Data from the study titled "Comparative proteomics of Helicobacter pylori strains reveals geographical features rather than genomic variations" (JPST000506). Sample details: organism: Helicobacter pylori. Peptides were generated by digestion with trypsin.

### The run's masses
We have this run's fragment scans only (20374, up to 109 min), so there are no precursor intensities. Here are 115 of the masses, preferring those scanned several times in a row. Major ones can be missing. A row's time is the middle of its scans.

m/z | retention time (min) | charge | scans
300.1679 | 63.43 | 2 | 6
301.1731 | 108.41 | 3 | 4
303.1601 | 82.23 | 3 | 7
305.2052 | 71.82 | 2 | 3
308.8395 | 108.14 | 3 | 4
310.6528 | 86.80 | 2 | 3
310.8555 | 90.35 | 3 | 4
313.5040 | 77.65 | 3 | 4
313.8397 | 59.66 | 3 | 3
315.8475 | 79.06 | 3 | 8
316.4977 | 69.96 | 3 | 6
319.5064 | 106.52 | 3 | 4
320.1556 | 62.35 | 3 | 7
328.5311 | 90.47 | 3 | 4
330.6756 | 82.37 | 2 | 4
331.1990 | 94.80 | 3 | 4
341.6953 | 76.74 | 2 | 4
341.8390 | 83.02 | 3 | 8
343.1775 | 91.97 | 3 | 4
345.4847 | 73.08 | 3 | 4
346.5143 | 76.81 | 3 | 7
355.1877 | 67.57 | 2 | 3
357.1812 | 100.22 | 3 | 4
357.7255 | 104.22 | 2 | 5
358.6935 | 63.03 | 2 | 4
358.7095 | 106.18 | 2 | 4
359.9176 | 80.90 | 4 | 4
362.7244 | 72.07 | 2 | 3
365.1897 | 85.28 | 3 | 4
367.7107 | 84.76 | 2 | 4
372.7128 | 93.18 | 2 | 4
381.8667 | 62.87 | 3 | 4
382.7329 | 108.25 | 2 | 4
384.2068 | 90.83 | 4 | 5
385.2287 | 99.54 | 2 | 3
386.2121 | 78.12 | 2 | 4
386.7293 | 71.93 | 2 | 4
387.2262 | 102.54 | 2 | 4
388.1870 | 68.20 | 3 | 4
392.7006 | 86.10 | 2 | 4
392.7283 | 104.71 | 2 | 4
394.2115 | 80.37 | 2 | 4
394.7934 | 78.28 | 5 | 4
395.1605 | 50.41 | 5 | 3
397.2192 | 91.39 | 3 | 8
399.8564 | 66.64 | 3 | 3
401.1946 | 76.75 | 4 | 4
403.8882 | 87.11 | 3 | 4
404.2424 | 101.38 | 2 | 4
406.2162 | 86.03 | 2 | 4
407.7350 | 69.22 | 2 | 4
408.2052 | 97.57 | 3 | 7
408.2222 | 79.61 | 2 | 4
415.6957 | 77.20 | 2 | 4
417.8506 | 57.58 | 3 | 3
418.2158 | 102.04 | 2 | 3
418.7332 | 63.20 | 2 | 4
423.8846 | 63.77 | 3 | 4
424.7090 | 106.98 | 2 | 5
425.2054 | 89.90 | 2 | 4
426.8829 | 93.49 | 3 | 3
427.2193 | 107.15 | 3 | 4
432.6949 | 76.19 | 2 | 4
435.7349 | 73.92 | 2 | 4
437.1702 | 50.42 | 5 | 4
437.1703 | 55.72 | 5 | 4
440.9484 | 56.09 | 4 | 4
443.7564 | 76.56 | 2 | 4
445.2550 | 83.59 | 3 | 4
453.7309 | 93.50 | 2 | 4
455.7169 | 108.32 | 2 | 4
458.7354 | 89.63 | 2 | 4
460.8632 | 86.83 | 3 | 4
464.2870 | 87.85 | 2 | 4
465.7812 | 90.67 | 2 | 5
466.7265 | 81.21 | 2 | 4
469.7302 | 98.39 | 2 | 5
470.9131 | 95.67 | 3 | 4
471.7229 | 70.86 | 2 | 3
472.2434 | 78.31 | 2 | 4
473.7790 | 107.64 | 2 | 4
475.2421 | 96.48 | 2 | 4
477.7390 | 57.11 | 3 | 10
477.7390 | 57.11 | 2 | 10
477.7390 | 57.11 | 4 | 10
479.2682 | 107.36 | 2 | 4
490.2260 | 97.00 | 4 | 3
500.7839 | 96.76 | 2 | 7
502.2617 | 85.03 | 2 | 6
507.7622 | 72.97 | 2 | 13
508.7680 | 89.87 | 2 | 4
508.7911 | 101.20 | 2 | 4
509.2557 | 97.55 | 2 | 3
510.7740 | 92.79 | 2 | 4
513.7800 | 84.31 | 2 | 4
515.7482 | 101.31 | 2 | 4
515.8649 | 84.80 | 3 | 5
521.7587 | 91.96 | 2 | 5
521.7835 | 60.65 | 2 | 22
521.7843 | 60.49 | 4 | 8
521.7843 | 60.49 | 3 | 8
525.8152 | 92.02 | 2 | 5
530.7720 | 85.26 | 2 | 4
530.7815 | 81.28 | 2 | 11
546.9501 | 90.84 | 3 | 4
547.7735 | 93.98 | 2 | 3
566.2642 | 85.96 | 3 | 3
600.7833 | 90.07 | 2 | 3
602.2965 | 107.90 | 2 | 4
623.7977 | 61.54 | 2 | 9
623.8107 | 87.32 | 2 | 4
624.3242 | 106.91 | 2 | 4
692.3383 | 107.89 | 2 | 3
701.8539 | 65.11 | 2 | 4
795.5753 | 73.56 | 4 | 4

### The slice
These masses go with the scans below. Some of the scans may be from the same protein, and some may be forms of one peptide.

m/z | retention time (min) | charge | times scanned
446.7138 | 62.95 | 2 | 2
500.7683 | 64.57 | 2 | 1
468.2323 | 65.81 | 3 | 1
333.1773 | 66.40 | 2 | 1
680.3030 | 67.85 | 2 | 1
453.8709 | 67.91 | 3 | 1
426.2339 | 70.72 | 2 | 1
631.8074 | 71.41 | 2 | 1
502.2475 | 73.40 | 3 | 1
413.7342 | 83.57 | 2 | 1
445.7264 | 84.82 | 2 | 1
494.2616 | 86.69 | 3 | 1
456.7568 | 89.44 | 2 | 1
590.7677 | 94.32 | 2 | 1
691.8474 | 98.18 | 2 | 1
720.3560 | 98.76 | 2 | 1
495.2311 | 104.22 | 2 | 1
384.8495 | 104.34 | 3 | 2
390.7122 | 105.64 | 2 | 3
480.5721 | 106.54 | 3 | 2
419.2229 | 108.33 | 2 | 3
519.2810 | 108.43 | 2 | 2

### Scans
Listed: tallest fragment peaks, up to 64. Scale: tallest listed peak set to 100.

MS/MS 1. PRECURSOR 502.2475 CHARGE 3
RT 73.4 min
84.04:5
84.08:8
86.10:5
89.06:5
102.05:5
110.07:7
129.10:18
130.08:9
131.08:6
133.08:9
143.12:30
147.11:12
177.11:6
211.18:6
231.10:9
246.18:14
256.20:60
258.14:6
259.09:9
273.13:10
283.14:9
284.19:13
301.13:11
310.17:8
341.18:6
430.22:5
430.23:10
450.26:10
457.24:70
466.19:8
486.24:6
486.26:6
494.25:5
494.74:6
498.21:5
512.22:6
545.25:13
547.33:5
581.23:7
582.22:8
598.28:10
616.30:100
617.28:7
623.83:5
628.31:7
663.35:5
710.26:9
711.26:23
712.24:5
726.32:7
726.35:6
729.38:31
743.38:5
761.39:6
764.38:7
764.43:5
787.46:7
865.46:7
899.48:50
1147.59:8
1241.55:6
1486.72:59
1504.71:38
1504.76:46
Ion assignments:
* 246.18 = y2 +VK
* 761.39 = y6
* 1147.59 = y9 +KEE
* 623.83 = y10^2 +V
* 259.09 = b2 +EE
* 486.26 = b4 +VK
* 130.08 = y1-NH3
* 743.38 = y6-H2O
* 598.28 = b5-NH3
* 726.32 = b6-H2O
* 1241.55 = b10-H2O
* 102.05 = a1
* 231.10 = a2
* 84.04 = Imm-E-H2O
* 84.08 = Imm-K-NH3
Candidates, best first:
* EEVKEEEKEEVK (probable, 90%)

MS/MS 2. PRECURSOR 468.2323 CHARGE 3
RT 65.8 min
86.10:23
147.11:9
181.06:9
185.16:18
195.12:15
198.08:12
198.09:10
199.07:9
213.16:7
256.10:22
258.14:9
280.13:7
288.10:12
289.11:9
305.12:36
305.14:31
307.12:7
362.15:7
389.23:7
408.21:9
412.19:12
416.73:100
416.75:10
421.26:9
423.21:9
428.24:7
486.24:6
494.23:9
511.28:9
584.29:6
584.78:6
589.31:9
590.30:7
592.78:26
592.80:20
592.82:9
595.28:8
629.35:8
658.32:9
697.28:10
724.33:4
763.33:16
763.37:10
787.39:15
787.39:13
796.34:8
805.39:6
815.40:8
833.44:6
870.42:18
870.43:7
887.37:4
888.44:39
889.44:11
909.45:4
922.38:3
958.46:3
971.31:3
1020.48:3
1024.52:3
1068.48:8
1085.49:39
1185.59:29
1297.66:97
Ion assignments: none
Candidates, best first: no confident match

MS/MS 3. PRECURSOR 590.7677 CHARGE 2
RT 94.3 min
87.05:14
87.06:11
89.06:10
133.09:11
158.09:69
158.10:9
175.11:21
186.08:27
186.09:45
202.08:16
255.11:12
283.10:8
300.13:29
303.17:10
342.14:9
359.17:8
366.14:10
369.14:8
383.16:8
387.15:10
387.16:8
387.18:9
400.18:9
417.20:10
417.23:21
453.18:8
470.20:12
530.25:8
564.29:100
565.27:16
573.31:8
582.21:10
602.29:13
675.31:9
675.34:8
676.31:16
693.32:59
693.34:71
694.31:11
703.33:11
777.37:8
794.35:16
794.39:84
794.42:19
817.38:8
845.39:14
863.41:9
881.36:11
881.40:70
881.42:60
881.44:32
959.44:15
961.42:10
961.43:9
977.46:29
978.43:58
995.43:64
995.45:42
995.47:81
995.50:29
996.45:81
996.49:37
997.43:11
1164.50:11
Ion assignments:
* 303.17 = y2 +QR
* 417.23 = y3 +N
* 564.29 = y4 +F
* 693.34 = y5 +E
* 794.39 = y6 +T
* 881.40 = y7 +S
* 995.45 = y8 +N
* 186.09 = b2 +[+57.0215]-GA
* 300.13 = b3 +N
* 387.16 = b4 +S
* 675.31 = y5-H2O
* 676.31 = y5-NH3
* 777.37 = y6-NH3
* 863.41 = y7-H2O
* 977.46 = y8-H2O
* 978.43 = y8-NH3
* 283.10 = b3-NH3
* 470.20 = b5-H2O
* 359.17 = a4
Candidates, best first:
* [+57.0215]-GANSTEFNQR (likely, 70%)

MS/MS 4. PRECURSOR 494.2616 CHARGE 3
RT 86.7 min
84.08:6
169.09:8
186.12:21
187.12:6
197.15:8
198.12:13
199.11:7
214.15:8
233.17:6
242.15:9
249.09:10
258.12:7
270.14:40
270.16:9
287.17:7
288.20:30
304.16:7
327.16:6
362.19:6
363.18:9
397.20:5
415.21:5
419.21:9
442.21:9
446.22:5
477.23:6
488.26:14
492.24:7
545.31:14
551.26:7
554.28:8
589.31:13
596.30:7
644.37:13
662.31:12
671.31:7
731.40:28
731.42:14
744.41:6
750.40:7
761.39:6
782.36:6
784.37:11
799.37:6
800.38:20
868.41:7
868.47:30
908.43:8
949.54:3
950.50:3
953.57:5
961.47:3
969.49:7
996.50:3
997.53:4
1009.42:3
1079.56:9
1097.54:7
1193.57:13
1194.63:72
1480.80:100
Ion assignments:
* 288.20 = y2 +LR
* 545.31 = y4 +QE
* 644.37 = y5 +V
* 731.40 = y6 +S
* 868.47 = y7 +H
* 996.50 = y8 +Q
* 1194.63 = y10 +PT
* 287.17 = b2 +TK[+57.0215]
* 750.40 = b6
* 419.21 = b7^2 +S
* 1193.57 = b10 +VQE
* 1079.56 = y9-H2O
* 596.30 = b5-NH3
* 488.26 = precursor-H2O^3
* 551.26 = PTQHS internal
Candidates, best first:
* TK[+57.0215]PTQHSVQELR (possible, 40%)
* [+57.0215]-TKPTQHSVQELR (unlikely, 30%)
Same sequence; the site is what is uncertain.

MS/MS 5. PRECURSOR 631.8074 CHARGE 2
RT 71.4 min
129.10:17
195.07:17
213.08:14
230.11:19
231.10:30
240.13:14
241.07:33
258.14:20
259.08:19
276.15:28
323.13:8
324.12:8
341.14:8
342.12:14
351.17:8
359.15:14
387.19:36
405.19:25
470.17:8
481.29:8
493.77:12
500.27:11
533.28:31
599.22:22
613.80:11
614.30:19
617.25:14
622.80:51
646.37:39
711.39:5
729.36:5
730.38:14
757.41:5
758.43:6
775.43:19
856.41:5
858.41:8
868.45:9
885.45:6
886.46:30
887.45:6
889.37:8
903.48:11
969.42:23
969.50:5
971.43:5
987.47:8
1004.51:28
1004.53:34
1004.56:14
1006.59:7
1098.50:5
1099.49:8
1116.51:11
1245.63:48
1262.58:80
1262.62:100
Ion assignments:
* 405.19 = y3 +EEK
* 533.28 = y4 +K
* 646.37 = y5 +I
* 775.43 = y6 +E
* 903.48 = y7 +Q
* 1004.53 = y8 +T
* 617.25 = b5
* 858.41 = b7 +IK
* 987.47 = b8 +E
* 1116.51 = b9 +E
* 258.14 = y2-H2O
* 387.19 = y3-H2O
* 757.41 = y6-H2O
* 885.45 = y7-H2O
* 886.46 = y7-NH3
* 493.77 = y8-H2O^2
* 599.22 = b5-H2O
* 1098.50 = b9-H2O
* 1099.49 = b9-NH3
* 231.10 = a2
* 622.80 = precursor-H2O^2
* 359.15 = ETQ internal
* 500.27 = EIKE internal
Candidates, best first:
* EETQEIKEEK (confident, 99%)

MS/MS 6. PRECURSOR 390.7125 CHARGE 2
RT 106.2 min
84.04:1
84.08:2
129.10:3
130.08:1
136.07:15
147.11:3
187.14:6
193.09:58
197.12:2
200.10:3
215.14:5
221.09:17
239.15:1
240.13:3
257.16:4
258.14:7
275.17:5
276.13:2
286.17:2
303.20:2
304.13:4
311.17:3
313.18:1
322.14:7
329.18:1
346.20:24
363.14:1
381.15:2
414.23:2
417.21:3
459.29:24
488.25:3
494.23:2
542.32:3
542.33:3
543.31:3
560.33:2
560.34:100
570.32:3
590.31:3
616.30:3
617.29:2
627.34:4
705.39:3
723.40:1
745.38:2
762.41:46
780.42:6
Ion assignments:
* 147.11 = y1 +K
* 275.17 = y2 +Q
* 346.20 = y3 +A
* 459.29 = y4 +L
* 560.34 = y5 +T
* 723.40 = y6 +Y
* 221.09 = b2 +GY
* 322.14 = b3 +T
* 129.10 = y1-H2O
* 130.08 = y1-NH3
* 257.16 = y2-H2O
* 258.14 = y2-NH3
* 329.18 = y3-NH3
* 542.33 = y5-H2O
* 543.31 = y5-NH3
* 705.39 = y6-H2O
* 304.13 = b3-H2O
* 417.21 = b4-H2O
* 488.25 = b5-H2O
* 616.30 = b6-H2O
* 617.29 = b6-NH3
* 193.09 = a2
* 780.42 = precursor
* 200.10 = AQ internal
* 215.14 = TL internal
* 286.17 = TLA internal
* 313.18 = LAQ internal
* 414.23 = TLAQ internal
* 84.04 = Imm-Q-NH3
* 84.08 = Imm-K-NH3
* 136.07 = Imm-Y
Candidates, best first:
* GYTLAQK (confident, 99%)

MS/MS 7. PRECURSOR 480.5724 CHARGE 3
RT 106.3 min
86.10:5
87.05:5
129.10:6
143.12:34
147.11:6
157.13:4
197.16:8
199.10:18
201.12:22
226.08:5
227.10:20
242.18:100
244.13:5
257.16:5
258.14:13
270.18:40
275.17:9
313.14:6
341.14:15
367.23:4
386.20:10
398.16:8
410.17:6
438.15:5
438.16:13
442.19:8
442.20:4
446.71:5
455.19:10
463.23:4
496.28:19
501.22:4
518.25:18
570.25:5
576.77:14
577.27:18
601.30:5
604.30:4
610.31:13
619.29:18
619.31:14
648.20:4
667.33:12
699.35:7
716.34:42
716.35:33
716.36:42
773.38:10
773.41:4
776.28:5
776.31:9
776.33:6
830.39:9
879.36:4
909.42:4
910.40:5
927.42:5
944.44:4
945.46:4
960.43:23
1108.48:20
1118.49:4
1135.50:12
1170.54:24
Ion assignments:
* 275.17 = y2 +QK
* 518.25 = y4 +NE
* 619.31 = y5 +T
* 716.35 = y6 +P
* 773.38 = y7 +G
* 830.39 = y8 +G
* 944.44 = y9 +N
* 1170.54 = y11 +PE
* 270.18 = b2 +[+57.0215]-LV
* 367.23 = b3 +P
* 496.28 = b4 +E
* 610.31 = b5 +N
* 667.33 = b6 +G
* 258.14 = y2-NH3
* 386.20 = y3-H2O
* 501.22 = y4-NH3
* 601.30 = y5-H2O
* 927.42 = y9-NH3
* 576.77 = y11-H2O^2
* 577.27 = y11-NH3^2
* 143.12 = a1
* 242.18 = a2
* 341.14 = PEN internal
* 398.16 = PENG internal
* 455.19 = PENGG internal
* 570.25 = PTNEQ internal
* 86.10 = Imm-L/I
* 87.05 = Imm-N
Candidates, best first:
* [+57.0215]-LVPENGGPTNEQK (likely, 70%)

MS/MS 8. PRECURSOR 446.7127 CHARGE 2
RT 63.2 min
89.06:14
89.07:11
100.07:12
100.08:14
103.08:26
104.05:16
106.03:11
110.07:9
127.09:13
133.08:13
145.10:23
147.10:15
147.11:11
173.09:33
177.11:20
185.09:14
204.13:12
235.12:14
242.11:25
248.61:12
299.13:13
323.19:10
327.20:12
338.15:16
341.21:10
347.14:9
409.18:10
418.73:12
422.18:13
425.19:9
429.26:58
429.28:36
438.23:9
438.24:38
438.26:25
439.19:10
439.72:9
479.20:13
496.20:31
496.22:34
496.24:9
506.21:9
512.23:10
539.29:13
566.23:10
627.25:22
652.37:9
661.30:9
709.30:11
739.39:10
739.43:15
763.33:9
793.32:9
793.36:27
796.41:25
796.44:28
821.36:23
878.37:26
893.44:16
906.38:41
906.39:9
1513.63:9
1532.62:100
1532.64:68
Ion assignments:
* 422.18 = y3 +C[+57.0215]DK
* 479.20 = y4 +G
* 566.23 = y5 +S
* 793.36 = y8 +GAV
* 327.20 = b4
Candidates, best first:
* VGAVSGC[+57.0215]DK (probable, 90%)

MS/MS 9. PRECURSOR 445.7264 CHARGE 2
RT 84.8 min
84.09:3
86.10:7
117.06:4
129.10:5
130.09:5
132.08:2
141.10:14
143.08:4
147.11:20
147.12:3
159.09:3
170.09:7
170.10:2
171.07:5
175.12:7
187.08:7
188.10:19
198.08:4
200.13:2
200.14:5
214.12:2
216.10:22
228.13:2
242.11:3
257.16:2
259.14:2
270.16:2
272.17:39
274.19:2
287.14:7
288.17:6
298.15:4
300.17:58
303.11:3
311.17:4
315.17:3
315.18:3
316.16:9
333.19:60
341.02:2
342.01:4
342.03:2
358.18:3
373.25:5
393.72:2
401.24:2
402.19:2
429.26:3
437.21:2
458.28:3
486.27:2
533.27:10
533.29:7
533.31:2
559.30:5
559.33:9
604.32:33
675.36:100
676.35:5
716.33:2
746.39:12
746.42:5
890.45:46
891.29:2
Ion assignments:
* 175.12 = y1 +R
* 274.19 = y2 +V
* 373.25 = y3 +V
* 533.29 = y4 +C[+57.0215]
* 604.32 = y5 +A
* 675.36 = y6 +A
* 746.39 = y7 +A
* 216.10 = b2 +[+57.0215]-SA
* 287.14 = b3 +A
* 358.18 = b4 +A
* 716.33 = b7 +C[+57.0215]VV
* 257.16 = y2-NH3
* 198.08 = b2-H2O
* 117.06 = a1
* 188.10 = a2
* 259.14 = a3
* 437.21 = precursor-NH3^2
* 890.45 = precursor
* 214.12 = AAA internal
Candidates, best first:
* [+57.0215]-SAAAC[+57.0215]VVR (probable, 85%)

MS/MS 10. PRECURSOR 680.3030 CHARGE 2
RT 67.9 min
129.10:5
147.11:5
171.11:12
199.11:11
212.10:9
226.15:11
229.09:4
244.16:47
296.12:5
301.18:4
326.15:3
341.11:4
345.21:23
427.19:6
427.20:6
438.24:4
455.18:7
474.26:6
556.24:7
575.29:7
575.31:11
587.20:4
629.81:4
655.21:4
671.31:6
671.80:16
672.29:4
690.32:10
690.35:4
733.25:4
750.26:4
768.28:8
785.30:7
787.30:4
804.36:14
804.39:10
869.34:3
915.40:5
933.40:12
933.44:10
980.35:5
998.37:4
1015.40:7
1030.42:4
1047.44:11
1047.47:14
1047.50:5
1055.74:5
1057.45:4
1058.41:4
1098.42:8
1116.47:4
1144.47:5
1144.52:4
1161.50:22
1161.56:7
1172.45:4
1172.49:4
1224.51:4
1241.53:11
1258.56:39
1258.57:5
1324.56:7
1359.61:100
Ion assignments:
* 147.11 = y1 +K
* 244.16 = y2 +P
* 345.21 = y3 +T
* 474.26 = y4 +E
* 575.31 = y5 +T
* 690.32 = y6 +D
* 804.36 = y7 +N
* 933.40 = y8 +E
* 1047.47 = y9 +N
* 1161.50 = y10 +N
* 1258.56 = y11 +P
* 199.11 = b2 +TP
* 427.20 = b4 +NN
* 556.24 = b5 +E
* 785.30 = b7 +ND
* 1015.40 = b9 +TE
* 129.10 = y1-H2O
* 226.15 = y2-H2O
* 915.40 = y8-H2O
* 1030.42 = y9-NH3
* 1144.47 = y10-NH3
* 1241.53 = y11-NH3
* 296.12 = b3-NH3
* 768.28 = b7-NH3
* 869.34 = b8-NH3
* 998.37 = b9-NH3
* 1098.42 = b10-H2O
* 171.11 = a2
* 671.31 = precursor-H2O^2
* 671.80 = precursor-NH3^2
* 1359.61 = precursor
* 229.09 = NN internal
Candidates, best first:
* TPNNENDTETPK (confident, 99%)

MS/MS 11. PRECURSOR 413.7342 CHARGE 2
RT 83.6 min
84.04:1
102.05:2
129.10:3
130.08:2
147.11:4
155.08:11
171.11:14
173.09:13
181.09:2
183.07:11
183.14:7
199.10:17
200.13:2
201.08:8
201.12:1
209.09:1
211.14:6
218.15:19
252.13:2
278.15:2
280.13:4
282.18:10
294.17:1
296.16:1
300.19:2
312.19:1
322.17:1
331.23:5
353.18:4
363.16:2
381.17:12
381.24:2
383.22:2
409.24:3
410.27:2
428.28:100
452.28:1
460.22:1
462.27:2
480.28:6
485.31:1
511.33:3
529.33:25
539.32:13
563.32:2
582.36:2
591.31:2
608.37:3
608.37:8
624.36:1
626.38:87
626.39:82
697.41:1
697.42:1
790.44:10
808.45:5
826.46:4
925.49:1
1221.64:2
Ion assignments:
* 147.11 = y1 +K
* 218.15 = y2 +A
* 331.23 = y3 +I
* 428.28 = y4 +P
* 529.33 = y5 +T
* 626.39 = y6 +P
* 697.42 = y7 +A
* 201.08 = b2 +EA
* 129.10 = y1-H2O
* 130.08 = y1-NH3
* 410.27 = y4-H2O
* 511.33 = y5-H2O
* 608.37 = y6-H2O
* 183.07 = b2-H2O
* 280.13 = b3-H2O
* 381.17 = b4-H2O
* 591.31 = b6-H2O
* 102.05 = a1
* 173.09 = a2
* 278.15 = PTP-H2O internal
* 296.16 = PTP internal
* 312.19 = TPI internal
* 383.22 = TPIA internal
* 409.24 = PTPI internal
* 480.28 = PTPIA internal
* 84.04 = Imm-E-H2O
Candidates, best first:
* EAPTPIAK (confident, 99%)

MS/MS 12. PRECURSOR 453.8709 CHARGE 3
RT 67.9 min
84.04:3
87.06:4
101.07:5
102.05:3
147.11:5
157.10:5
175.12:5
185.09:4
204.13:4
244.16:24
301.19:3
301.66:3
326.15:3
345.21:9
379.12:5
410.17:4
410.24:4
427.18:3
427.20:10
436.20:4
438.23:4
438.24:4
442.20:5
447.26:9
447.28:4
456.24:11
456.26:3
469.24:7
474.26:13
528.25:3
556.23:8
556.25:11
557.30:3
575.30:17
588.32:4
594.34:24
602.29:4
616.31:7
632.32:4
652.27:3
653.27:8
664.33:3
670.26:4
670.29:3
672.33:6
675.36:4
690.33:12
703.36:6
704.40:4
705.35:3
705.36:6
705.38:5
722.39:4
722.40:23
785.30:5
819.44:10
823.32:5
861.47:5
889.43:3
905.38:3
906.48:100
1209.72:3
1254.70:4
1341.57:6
Same neutral mass as scan 10, at another charge and at about the same time. Recurring here: scan 10's b4, b5, b7, y2, y3, y4, y5 and y6.
Ion assignments:
* 244.16 = y2 +PK
* 345.21 = y3 +T
* 474.26 = y4 +E
* 575.30 = y5 +T
* 690.33 = y6 +D
* 427.20 = b4
* 556.23 = b5 +E
* 785.30 = b7 +ND
* 456.24 = y4-H2O
* 557.30 = y5-H2O
* 672.33 = y6-H2O
* 410.17 = b4-NH3
* 652.27 = b6-H2O
* 84.04 = Imm-E-H2O
* 87.06 = Imm-N
Candidates, best first:
* TPNNENDTETPK (confident, 99%)

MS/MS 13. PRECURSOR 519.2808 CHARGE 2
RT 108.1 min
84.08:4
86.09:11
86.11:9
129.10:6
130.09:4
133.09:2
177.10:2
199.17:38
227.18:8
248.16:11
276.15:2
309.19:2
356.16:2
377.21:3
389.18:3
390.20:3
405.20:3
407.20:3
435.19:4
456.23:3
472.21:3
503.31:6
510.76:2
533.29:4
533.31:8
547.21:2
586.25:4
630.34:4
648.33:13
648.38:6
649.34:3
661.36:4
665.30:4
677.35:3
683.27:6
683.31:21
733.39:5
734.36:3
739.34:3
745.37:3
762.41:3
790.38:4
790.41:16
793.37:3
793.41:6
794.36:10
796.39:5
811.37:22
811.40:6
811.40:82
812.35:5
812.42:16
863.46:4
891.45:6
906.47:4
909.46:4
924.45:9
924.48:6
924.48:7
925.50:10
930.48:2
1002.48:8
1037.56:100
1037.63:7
Ion assignments:
* 248.16 = y2 +TK
* 377.21 = y3 +E
* 533.31 = y4 +R
* 648.33 = y5 +D
* 811.40 = y6 +Y
* 924.48 = y7 +I
* 227.18 = b2 +LI
* 661.36 = b5 +YDR
* 790.41 = b6 +E
* 891.45 = b7 +T
* 130.09 = y1-NH3
* 793.37 = y6-H2O
* 794.36 = y6-NH3
* 906.47 = y7-H2O
* 863.46 = a7
* 510.76 = precursor-NH3^2
* 1037.56 = precursor
* 84.08 = Imm-K-NH3
* 86.09 = Imm-L/I
Candidates, best first:
* LIYDRETK (confident, 99%)

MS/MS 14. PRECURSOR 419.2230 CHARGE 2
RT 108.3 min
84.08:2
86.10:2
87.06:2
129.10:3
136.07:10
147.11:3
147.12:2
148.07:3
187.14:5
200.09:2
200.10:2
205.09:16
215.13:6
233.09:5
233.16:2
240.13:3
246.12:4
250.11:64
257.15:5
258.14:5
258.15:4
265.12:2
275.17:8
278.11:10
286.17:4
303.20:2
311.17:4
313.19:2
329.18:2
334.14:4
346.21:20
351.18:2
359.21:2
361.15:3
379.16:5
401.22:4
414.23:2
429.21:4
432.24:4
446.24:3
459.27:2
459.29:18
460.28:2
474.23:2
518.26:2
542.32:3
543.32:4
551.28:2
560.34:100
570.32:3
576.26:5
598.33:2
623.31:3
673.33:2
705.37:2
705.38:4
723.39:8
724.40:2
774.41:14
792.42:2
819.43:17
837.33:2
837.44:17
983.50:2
Against scan 6, the neutral mass is about 57.02 Da heavier. Shared peaks include that scan's y2, y3, y4, y5 and y6. Shifted by that mass: scan 6's b2 to 278.11, b3 to 379.16.
Ion assignments:
* 275.17 = y2 +QK
* 346.21 = y3 +A
* 459.29 = y4 +L
* 560.34 = y5 +T
* 723.39 = y6 +Y
* 278.11 = b2 +[+57.0215]-GY
* 379.16 = b3 +T
* 329.18 = y3-NH3
* 542.32 = y5-H2O
* 543.32 = y5-NH3
* 705.38 = y6-H2O
* 361.15 = b3-H2O
* 474.23 = b4-H2O
* 673.33 = b6-H2O
* 87.06 = a1
* 250.11 = a2
* 837.44 = precursor
* 414.23 = TLAQ internal
* 84.08 = Imm-K-NH3
* 86.10 = Imm-L/I
* 136.07 = Imm-Y
Candidates, best first:
* [+57.0215]-GYTLAQK (probable, 85%)

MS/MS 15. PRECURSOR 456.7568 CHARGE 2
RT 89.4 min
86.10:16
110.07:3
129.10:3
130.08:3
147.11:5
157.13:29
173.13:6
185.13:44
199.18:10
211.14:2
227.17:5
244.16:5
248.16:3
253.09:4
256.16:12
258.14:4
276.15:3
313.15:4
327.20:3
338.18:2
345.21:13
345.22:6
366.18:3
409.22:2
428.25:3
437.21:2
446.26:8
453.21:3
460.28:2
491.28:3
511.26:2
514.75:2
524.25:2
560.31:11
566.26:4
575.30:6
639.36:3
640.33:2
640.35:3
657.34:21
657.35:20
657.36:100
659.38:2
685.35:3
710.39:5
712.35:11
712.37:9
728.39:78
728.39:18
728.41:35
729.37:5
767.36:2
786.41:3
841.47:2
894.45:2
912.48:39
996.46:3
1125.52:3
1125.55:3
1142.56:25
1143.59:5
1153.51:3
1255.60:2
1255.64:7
Ion assignments:
* 147.11 = y1 +K
* 248.16 = y2 +T
* 345.21 = y3 +P
* 446.26 = y4 +T
* 560.31 = y5 +N
* 657.36 = y6 +P
* 728.39 = y7 +A
* 841.47 = y8 +L
* 185.13 = b2 +AL
* 256.16 = b3 +A
* 130.08 = y1-NH3
* 327.20 = y3-H2O
* 428.25 = y4-H2O
* 640.33 = y6-NH3
* 710.39 = y7-H2O
* 157.13 = a2
* 313.15 = PNT internal
* 86.10 = Imm-L/I
Candidates, best first:
* ALAPNTPTK (confident, 99%)

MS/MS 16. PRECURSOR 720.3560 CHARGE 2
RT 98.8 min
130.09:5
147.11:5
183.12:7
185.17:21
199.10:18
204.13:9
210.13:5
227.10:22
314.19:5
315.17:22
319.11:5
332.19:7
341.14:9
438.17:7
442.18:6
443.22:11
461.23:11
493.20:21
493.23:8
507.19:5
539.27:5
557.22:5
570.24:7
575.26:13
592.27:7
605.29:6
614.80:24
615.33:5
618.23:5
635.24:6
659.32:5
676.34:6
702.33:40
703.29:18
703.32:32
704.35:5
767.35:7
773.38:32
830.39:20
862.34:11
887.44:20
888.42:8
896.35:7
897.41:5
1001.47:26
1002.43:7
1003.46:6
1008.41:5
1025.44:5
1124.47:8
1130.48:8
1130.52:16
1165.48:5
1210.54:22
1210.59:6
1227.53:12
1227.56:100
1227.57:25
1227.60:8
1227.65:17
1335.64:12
Ion assignments:
* 332.19 = y2 +QK[+57.0215]
* 676.34 = y5 +TNE
* 773.38 = y6 +P
* 830.39 = y7 +G
* 887.44 = y8 +G
* 1001.47 = y9 +N
* 1130.52 = y10 +E
* 1227.56 = y11 +P
* 315.17 = y2-NH3
* 443.22 = y3-H2O
* 1210.54 = y11-NH3
* 185.17 = a2
Candidates, best first:
* LVPENGGPTNEQK[+57.0215] (unlikely, 25%)
* LVPENGGPTNE[+57.0215]QK (unlikely, 5%)
Same sequence; the site is what is uncertain.

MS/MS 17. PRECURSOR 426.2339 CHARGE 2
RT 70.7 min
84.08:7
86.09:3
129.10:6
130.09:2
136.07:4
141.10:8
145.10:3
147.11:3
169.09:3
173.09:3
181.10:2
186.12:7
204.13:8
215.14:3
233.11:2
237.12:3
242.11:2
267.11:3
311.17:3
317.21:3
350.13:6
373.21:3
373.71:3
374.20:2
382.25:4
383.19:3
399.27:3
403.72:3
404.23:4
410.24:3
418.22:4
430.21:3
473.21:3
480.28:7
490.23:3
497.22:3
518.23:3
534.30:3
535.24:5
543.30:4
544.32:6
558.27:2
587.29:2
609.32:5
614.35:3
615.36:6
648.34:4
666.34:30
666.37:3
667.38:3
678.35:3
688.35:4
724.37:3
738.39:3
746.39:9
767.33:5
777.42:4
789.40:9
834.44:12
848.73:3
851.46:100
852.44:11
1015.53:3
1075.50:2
Ion assignments:
* 147.11 = y1 +K
* 317.21 = y3 +LG
* 480.28 = y4 +Y
* 609.32 = y5 +E
* 666.34 = y6 +G
* 186.12 = b1 +[+57.0215]-K
* 535.24 = b4 +GEY
* 648.34 = b5 +L
* 129.10 = y1-H2O
* 130.09 = y1-NH3
* 518.23 = b4-NH3
* 851.46 = precursor
* 84.08 = Imm-K-NH3
* 86.09 = Imm-L/I
* 136.07 = Imm-Y
Candidates, best first:
* [+57.0215]-KGEYLGK (possible, 40%)
* K[+57.0215]GEYLGK (unlikely, 15%)
Same sequence; the site is what is uncertain.

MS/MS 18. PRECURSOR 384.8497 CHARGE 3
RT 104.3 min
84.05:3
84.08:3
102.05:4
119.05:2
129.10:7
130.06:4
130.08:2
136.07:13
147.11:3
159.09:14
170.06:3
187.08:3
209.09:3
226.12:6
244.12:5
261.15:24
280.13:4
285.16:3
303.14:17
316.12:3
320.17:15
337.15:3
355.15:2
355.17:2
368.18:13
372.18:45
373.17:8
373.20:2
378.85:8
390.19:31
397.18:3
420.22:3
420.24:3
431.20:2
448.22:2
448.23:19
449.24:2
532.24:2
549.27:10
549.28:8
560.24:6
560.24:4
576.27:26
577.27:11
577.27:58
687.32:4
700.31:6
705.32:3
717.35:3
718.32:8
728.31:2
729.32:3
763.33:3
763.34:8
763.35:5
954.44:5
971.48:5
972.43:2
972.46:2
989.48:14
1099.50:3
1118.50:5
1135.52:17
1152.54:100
Ion assignments:
* 390.19 = y3 +ENK
* 576.27 = y4 +W
* 705.32 = y5 +E
* 989.48 = y7 +RQ
* 320.17 = b2 +YR
* 448.23 = b3 +Q
* 577.27 = b4 +E
* 763.35 = b5 +W
* 129.10 = y1-H2O
* 130.08 = y1-NH3
* 244.12 = y2-NH3
* 372.18 = y3-H2O
* 373.17 = y3-NH3
* 280.13 = y4-NH3^2
* 971.48 = y7-H2O
* 972.46 = y7-NH3
* 303.14 = b2-NH3
* 431.20 = b3-NH3
* 560.24 = b4-NH3
* 420.24 = a3
* 549.28 = a4
* 378.85 = precursor-H2O^3
* 1152.54 = precursor
* 84.08 = Imm-K-NH3
* 102.05 = Imm-E
Candidates, best first:
* YRQEWENK (confident, 99%)

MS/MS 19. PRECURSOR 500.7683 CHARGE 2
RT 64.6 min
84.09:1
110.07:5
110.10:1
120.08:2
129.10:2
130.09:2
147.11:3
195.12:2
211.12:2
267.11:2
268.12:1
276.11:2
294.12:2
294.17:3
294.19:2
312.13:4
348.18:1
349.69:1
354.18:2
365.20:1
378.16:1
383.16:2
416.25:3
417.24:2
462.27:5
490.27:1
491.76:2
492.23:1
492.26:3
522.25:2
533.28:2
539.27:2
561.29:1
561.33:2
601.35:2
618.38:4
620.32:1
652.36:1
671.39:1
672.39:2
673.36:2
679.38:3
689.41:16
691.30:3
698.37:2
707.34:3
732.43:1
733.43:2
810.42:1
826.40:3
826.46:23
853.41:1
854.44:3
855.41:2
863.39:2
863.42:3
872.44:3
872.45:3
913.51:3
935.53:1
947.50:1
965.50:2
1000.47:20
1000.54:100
Ion assignments:
* 147.11 = y1 +K
* 462.27 = y4 +PAF
* 618.38 = y5 +R
* 689.41 = y6 +A
* 826.46 = y7 +H
* 913.51 = y8 +S
* 312.13 = b3 +SSH
* 383.16 = b4 +A
* 539.27 = b5 +R
* 354.18 = b7^2 +PA
* 854.44 = b8 +F
* 130.09 = y1-NH3
* 601.35 = y5-NH3
* 672.39 = y6-NH3
* 294.12 = b3-H2O
* 522.25 = b5-NH3
* 491.76 = precursor-H2O^2
* 492.26 = precursor-NH3^2
* 1000.54 = precursor
* 110.07 = Imm-H
* 120.08 = Imm-F
Candidates, best first:
* SSHARPAFK (confident, 99%)

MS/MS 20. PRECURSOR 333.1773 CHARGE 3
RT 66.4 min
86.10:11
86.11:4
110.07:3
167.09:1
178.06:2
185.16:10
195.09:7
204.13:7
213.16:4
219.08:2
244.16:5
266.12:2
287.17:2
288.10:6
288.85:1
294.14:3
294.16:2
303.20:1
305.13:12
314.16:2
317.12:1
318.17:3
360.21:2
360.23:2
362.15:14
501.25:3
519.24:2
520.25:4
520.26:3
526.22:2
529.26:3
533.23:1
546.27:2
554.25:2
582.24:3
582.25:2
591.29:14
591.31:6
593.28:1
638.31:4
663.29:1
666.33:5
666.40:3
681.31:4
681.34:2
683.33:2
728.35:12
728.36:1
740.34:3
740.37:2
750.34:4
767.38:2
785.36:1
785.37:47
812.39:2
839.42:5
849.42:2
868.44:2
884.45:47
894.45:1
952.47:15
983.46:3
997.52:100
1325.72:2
Ion assignments: none
Candidates, best first: unknown

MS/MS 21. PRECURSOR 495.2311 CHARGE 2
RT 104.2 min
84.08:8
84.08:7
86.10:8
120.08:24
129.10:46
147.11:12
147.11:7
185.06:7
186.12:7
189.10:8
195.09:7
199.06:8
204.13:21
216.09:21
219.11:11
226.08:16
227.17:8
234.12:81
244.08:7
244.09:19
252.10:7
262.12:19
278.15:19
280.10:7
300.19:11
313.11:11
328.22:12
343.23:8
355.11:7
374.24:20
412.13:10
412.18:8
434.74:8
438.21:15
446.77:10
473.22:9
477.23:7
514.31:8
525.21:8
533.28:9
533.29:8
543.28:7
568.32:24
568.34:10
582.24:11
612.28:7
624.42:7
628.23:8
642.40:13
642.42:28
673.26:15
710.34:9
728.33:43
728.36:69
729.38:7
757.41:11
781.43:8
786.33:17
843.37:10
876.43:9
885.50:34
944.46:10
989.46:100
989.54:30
Ion assignments:
* 147.11 = y1 +K
* 204.13 = y2 +G
* 374.24 = y4 +GI
* 568.32 = y6 +GH
* 728.36 = y7 +C[+57.0215]
* 438.21 = y8^2 +F
* 262.12 = b2 +[+57.0215]-GF
* 673.26 = b6
* 786.33 = b7 +I
* 843.37 = b8 +G
* 300.19 = y3-NH3
* 234.12 = a2
* 120.08 = Imm-F
Candidates, best first:
* [+57.0215]-GFC[+57.0215]GHGIGK (likely, 70%)

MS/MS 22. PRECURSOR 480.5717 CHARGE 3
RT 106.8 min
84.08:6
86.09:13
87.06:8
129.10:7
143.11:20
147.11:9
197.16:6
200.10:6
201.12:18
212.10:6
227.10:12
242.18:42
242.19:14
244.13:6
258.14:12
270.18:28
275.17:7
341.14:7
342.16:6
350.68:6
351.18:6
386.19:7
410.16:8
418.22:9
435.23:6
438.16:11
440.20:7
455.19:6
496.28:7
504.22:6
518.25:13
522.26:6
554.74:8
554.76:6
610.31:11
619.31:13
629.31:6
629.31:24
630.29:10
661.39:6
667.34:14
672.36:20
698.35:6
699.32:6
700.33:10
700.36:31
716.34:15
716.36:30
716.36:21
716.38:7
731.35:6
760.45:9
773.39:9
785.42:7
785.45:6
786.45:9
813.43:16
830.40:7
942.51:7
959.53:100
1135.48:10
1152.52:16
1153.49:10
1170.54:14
Ion assignments:
* 275.17 = y2 +QK
* 518.25 = y4 +NE
* 619.31 = y5 +T
* 716.36 = y6 +P
* 773.39 = y7 +G
* 830.40 = y8 +G
* 1170.54 = y11 +PEN
* 270.18 = b2 +[+57.0215]-LV
* 496.28 = b4 +PE
* 610.31 = b5 +N
* 667.34 = b6 +G
* 258.14 = y2-NH3
* 698.35 = y6-H2O
* 699.32 = y6-NH3
* 1152.52 = y11-H2O
* 455.19 = PENGG internal
* 86.09 = Imm-L/I
Candidates, best first:
* [+57.0215]-LVPENGGPTNEQK (likely, 70%)

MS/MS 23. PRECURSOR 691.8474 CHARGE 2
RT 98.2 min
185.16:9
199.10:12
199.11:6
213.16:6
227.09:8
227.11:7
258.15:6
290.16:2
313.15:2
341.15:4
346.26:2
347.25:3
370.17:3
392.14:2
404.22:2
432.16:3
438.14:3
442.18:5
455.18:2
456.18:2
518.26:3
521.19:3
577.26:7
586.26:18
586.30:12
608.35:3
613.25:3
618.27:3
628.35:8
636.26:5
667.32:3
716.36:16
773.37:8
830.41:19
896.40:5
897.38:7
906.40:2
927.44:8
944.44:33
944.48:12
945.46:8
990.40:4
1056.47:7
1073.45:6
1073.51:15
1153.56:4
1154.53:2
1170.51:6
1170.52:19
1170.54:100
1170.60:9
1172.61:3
Ion assignments:
* 404.22 = y3 +EQK
* 518.26 = y4 +N
* 716.36 = y6 +PT
* 773.37 = y7 +G
* 830.41 = y8 +G
* 944.44 = y9 +N
* 1170.54 = y11 +PE
* 213.16 = b2 +LV
* 258.15 = y2-NH3
* 1056.47 = y10-NH3
* 577.26 = y11-NH3^2
Candidates, best first:
* LVPENGGPTNEQK (confident, 99%)

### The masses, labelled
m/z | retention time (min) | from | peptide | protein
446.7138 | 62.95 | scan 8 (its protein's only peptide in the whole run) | VGAVSGC[+57.0215]DK | site-specific DNA-methyltransferase (adenine-specific) (A0AAE7TRB7) (rests on one peptide)
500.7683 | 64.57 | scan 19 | SSHARPAFK | map
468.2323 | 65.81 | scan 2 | not assigned | -
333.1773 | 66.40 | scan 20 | not assigned | -
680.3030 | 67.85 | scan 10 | TPNNENDTETPK | a variant or close relative of Poly E-rich protein (A0AAE7P663)
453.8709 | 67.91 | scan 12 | TPNNENDTETPK | a variant or close relative of Poly E-rich protein (A0AAE7P663)
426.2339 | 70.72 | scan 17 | [+57.0215]-KGEYLGK (only a guess) | pyrG, if the peptide is right
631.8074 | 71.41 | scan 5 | EETQEIKEEK | Poly E-rich protein (A0AAE7P663)
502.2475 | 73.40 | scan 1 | EEVKEEEKEEVK | a variant or close relative of Poly E-rich protein (A0AAE7P663)
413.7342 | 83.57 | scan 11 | EAPTPIAK | infB
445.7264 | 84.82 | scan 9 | [+57.0215]-SAAAC[+57.0215]VVR | acnB
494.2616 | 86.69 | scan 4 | TK[+57.0215]PTQHSVQELR (only a guess) | pyrG, if the peptide is right
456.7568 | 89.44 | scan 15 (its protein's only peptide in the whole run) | ALAPNTPTK | pseB (rests on one peptide)
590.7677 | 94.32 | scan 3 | [+57.0215]-GANSTEFNQR (uncertain) | pyrG, if the peptide is right
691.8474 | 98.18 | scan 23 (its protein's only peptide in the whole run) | LVPENGGPTNEQK | Tautomerase (A0A086RNY5) (or a close relative) (rests on one peptide)
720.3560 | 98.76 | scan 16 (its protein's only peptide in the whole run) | LVPENGGPTNEQK[+57.0215] (only a guess) | Tautomerase (A0A086RNY5) (or a close relative), if the peptide is right (rests on one peptide)
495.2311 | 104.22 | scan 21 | [+57.0215]-GFC[+57.0215]GHGIGK (uncertain) | map, if the peptide is right
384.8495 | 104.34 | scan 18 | YRQEWENK | pyrG
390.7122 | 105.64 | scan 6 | GYTLAQK | acnB
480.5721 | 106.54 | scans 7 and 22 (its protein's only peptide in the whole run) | [+57.0215]-LVPENGGPTNEQK (uncertain) | Tautomerase (A0A086RNY5) (or a close relative), if the peptide is right (rests on one peptide)
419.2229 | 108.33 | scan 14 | [+57.0215]-GYTLAQK | acnB
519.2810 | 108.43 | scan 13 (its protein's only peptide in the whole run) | LIYDRETK | RNA-binding protein (A0A083YF93) (rests on one peptide)

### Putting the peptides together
- Scans 1, 5, 10 and 12: 3 peptides of Poly E-rich protein (HG562_01865, A0AAE7P663) or of its close relatives.
- Scans 6, 9 and 14: 2 peptides of Aconitate hydratase B (acnB, P56418). These scans cover residues 372-378 and 594-601 of its 852 residues.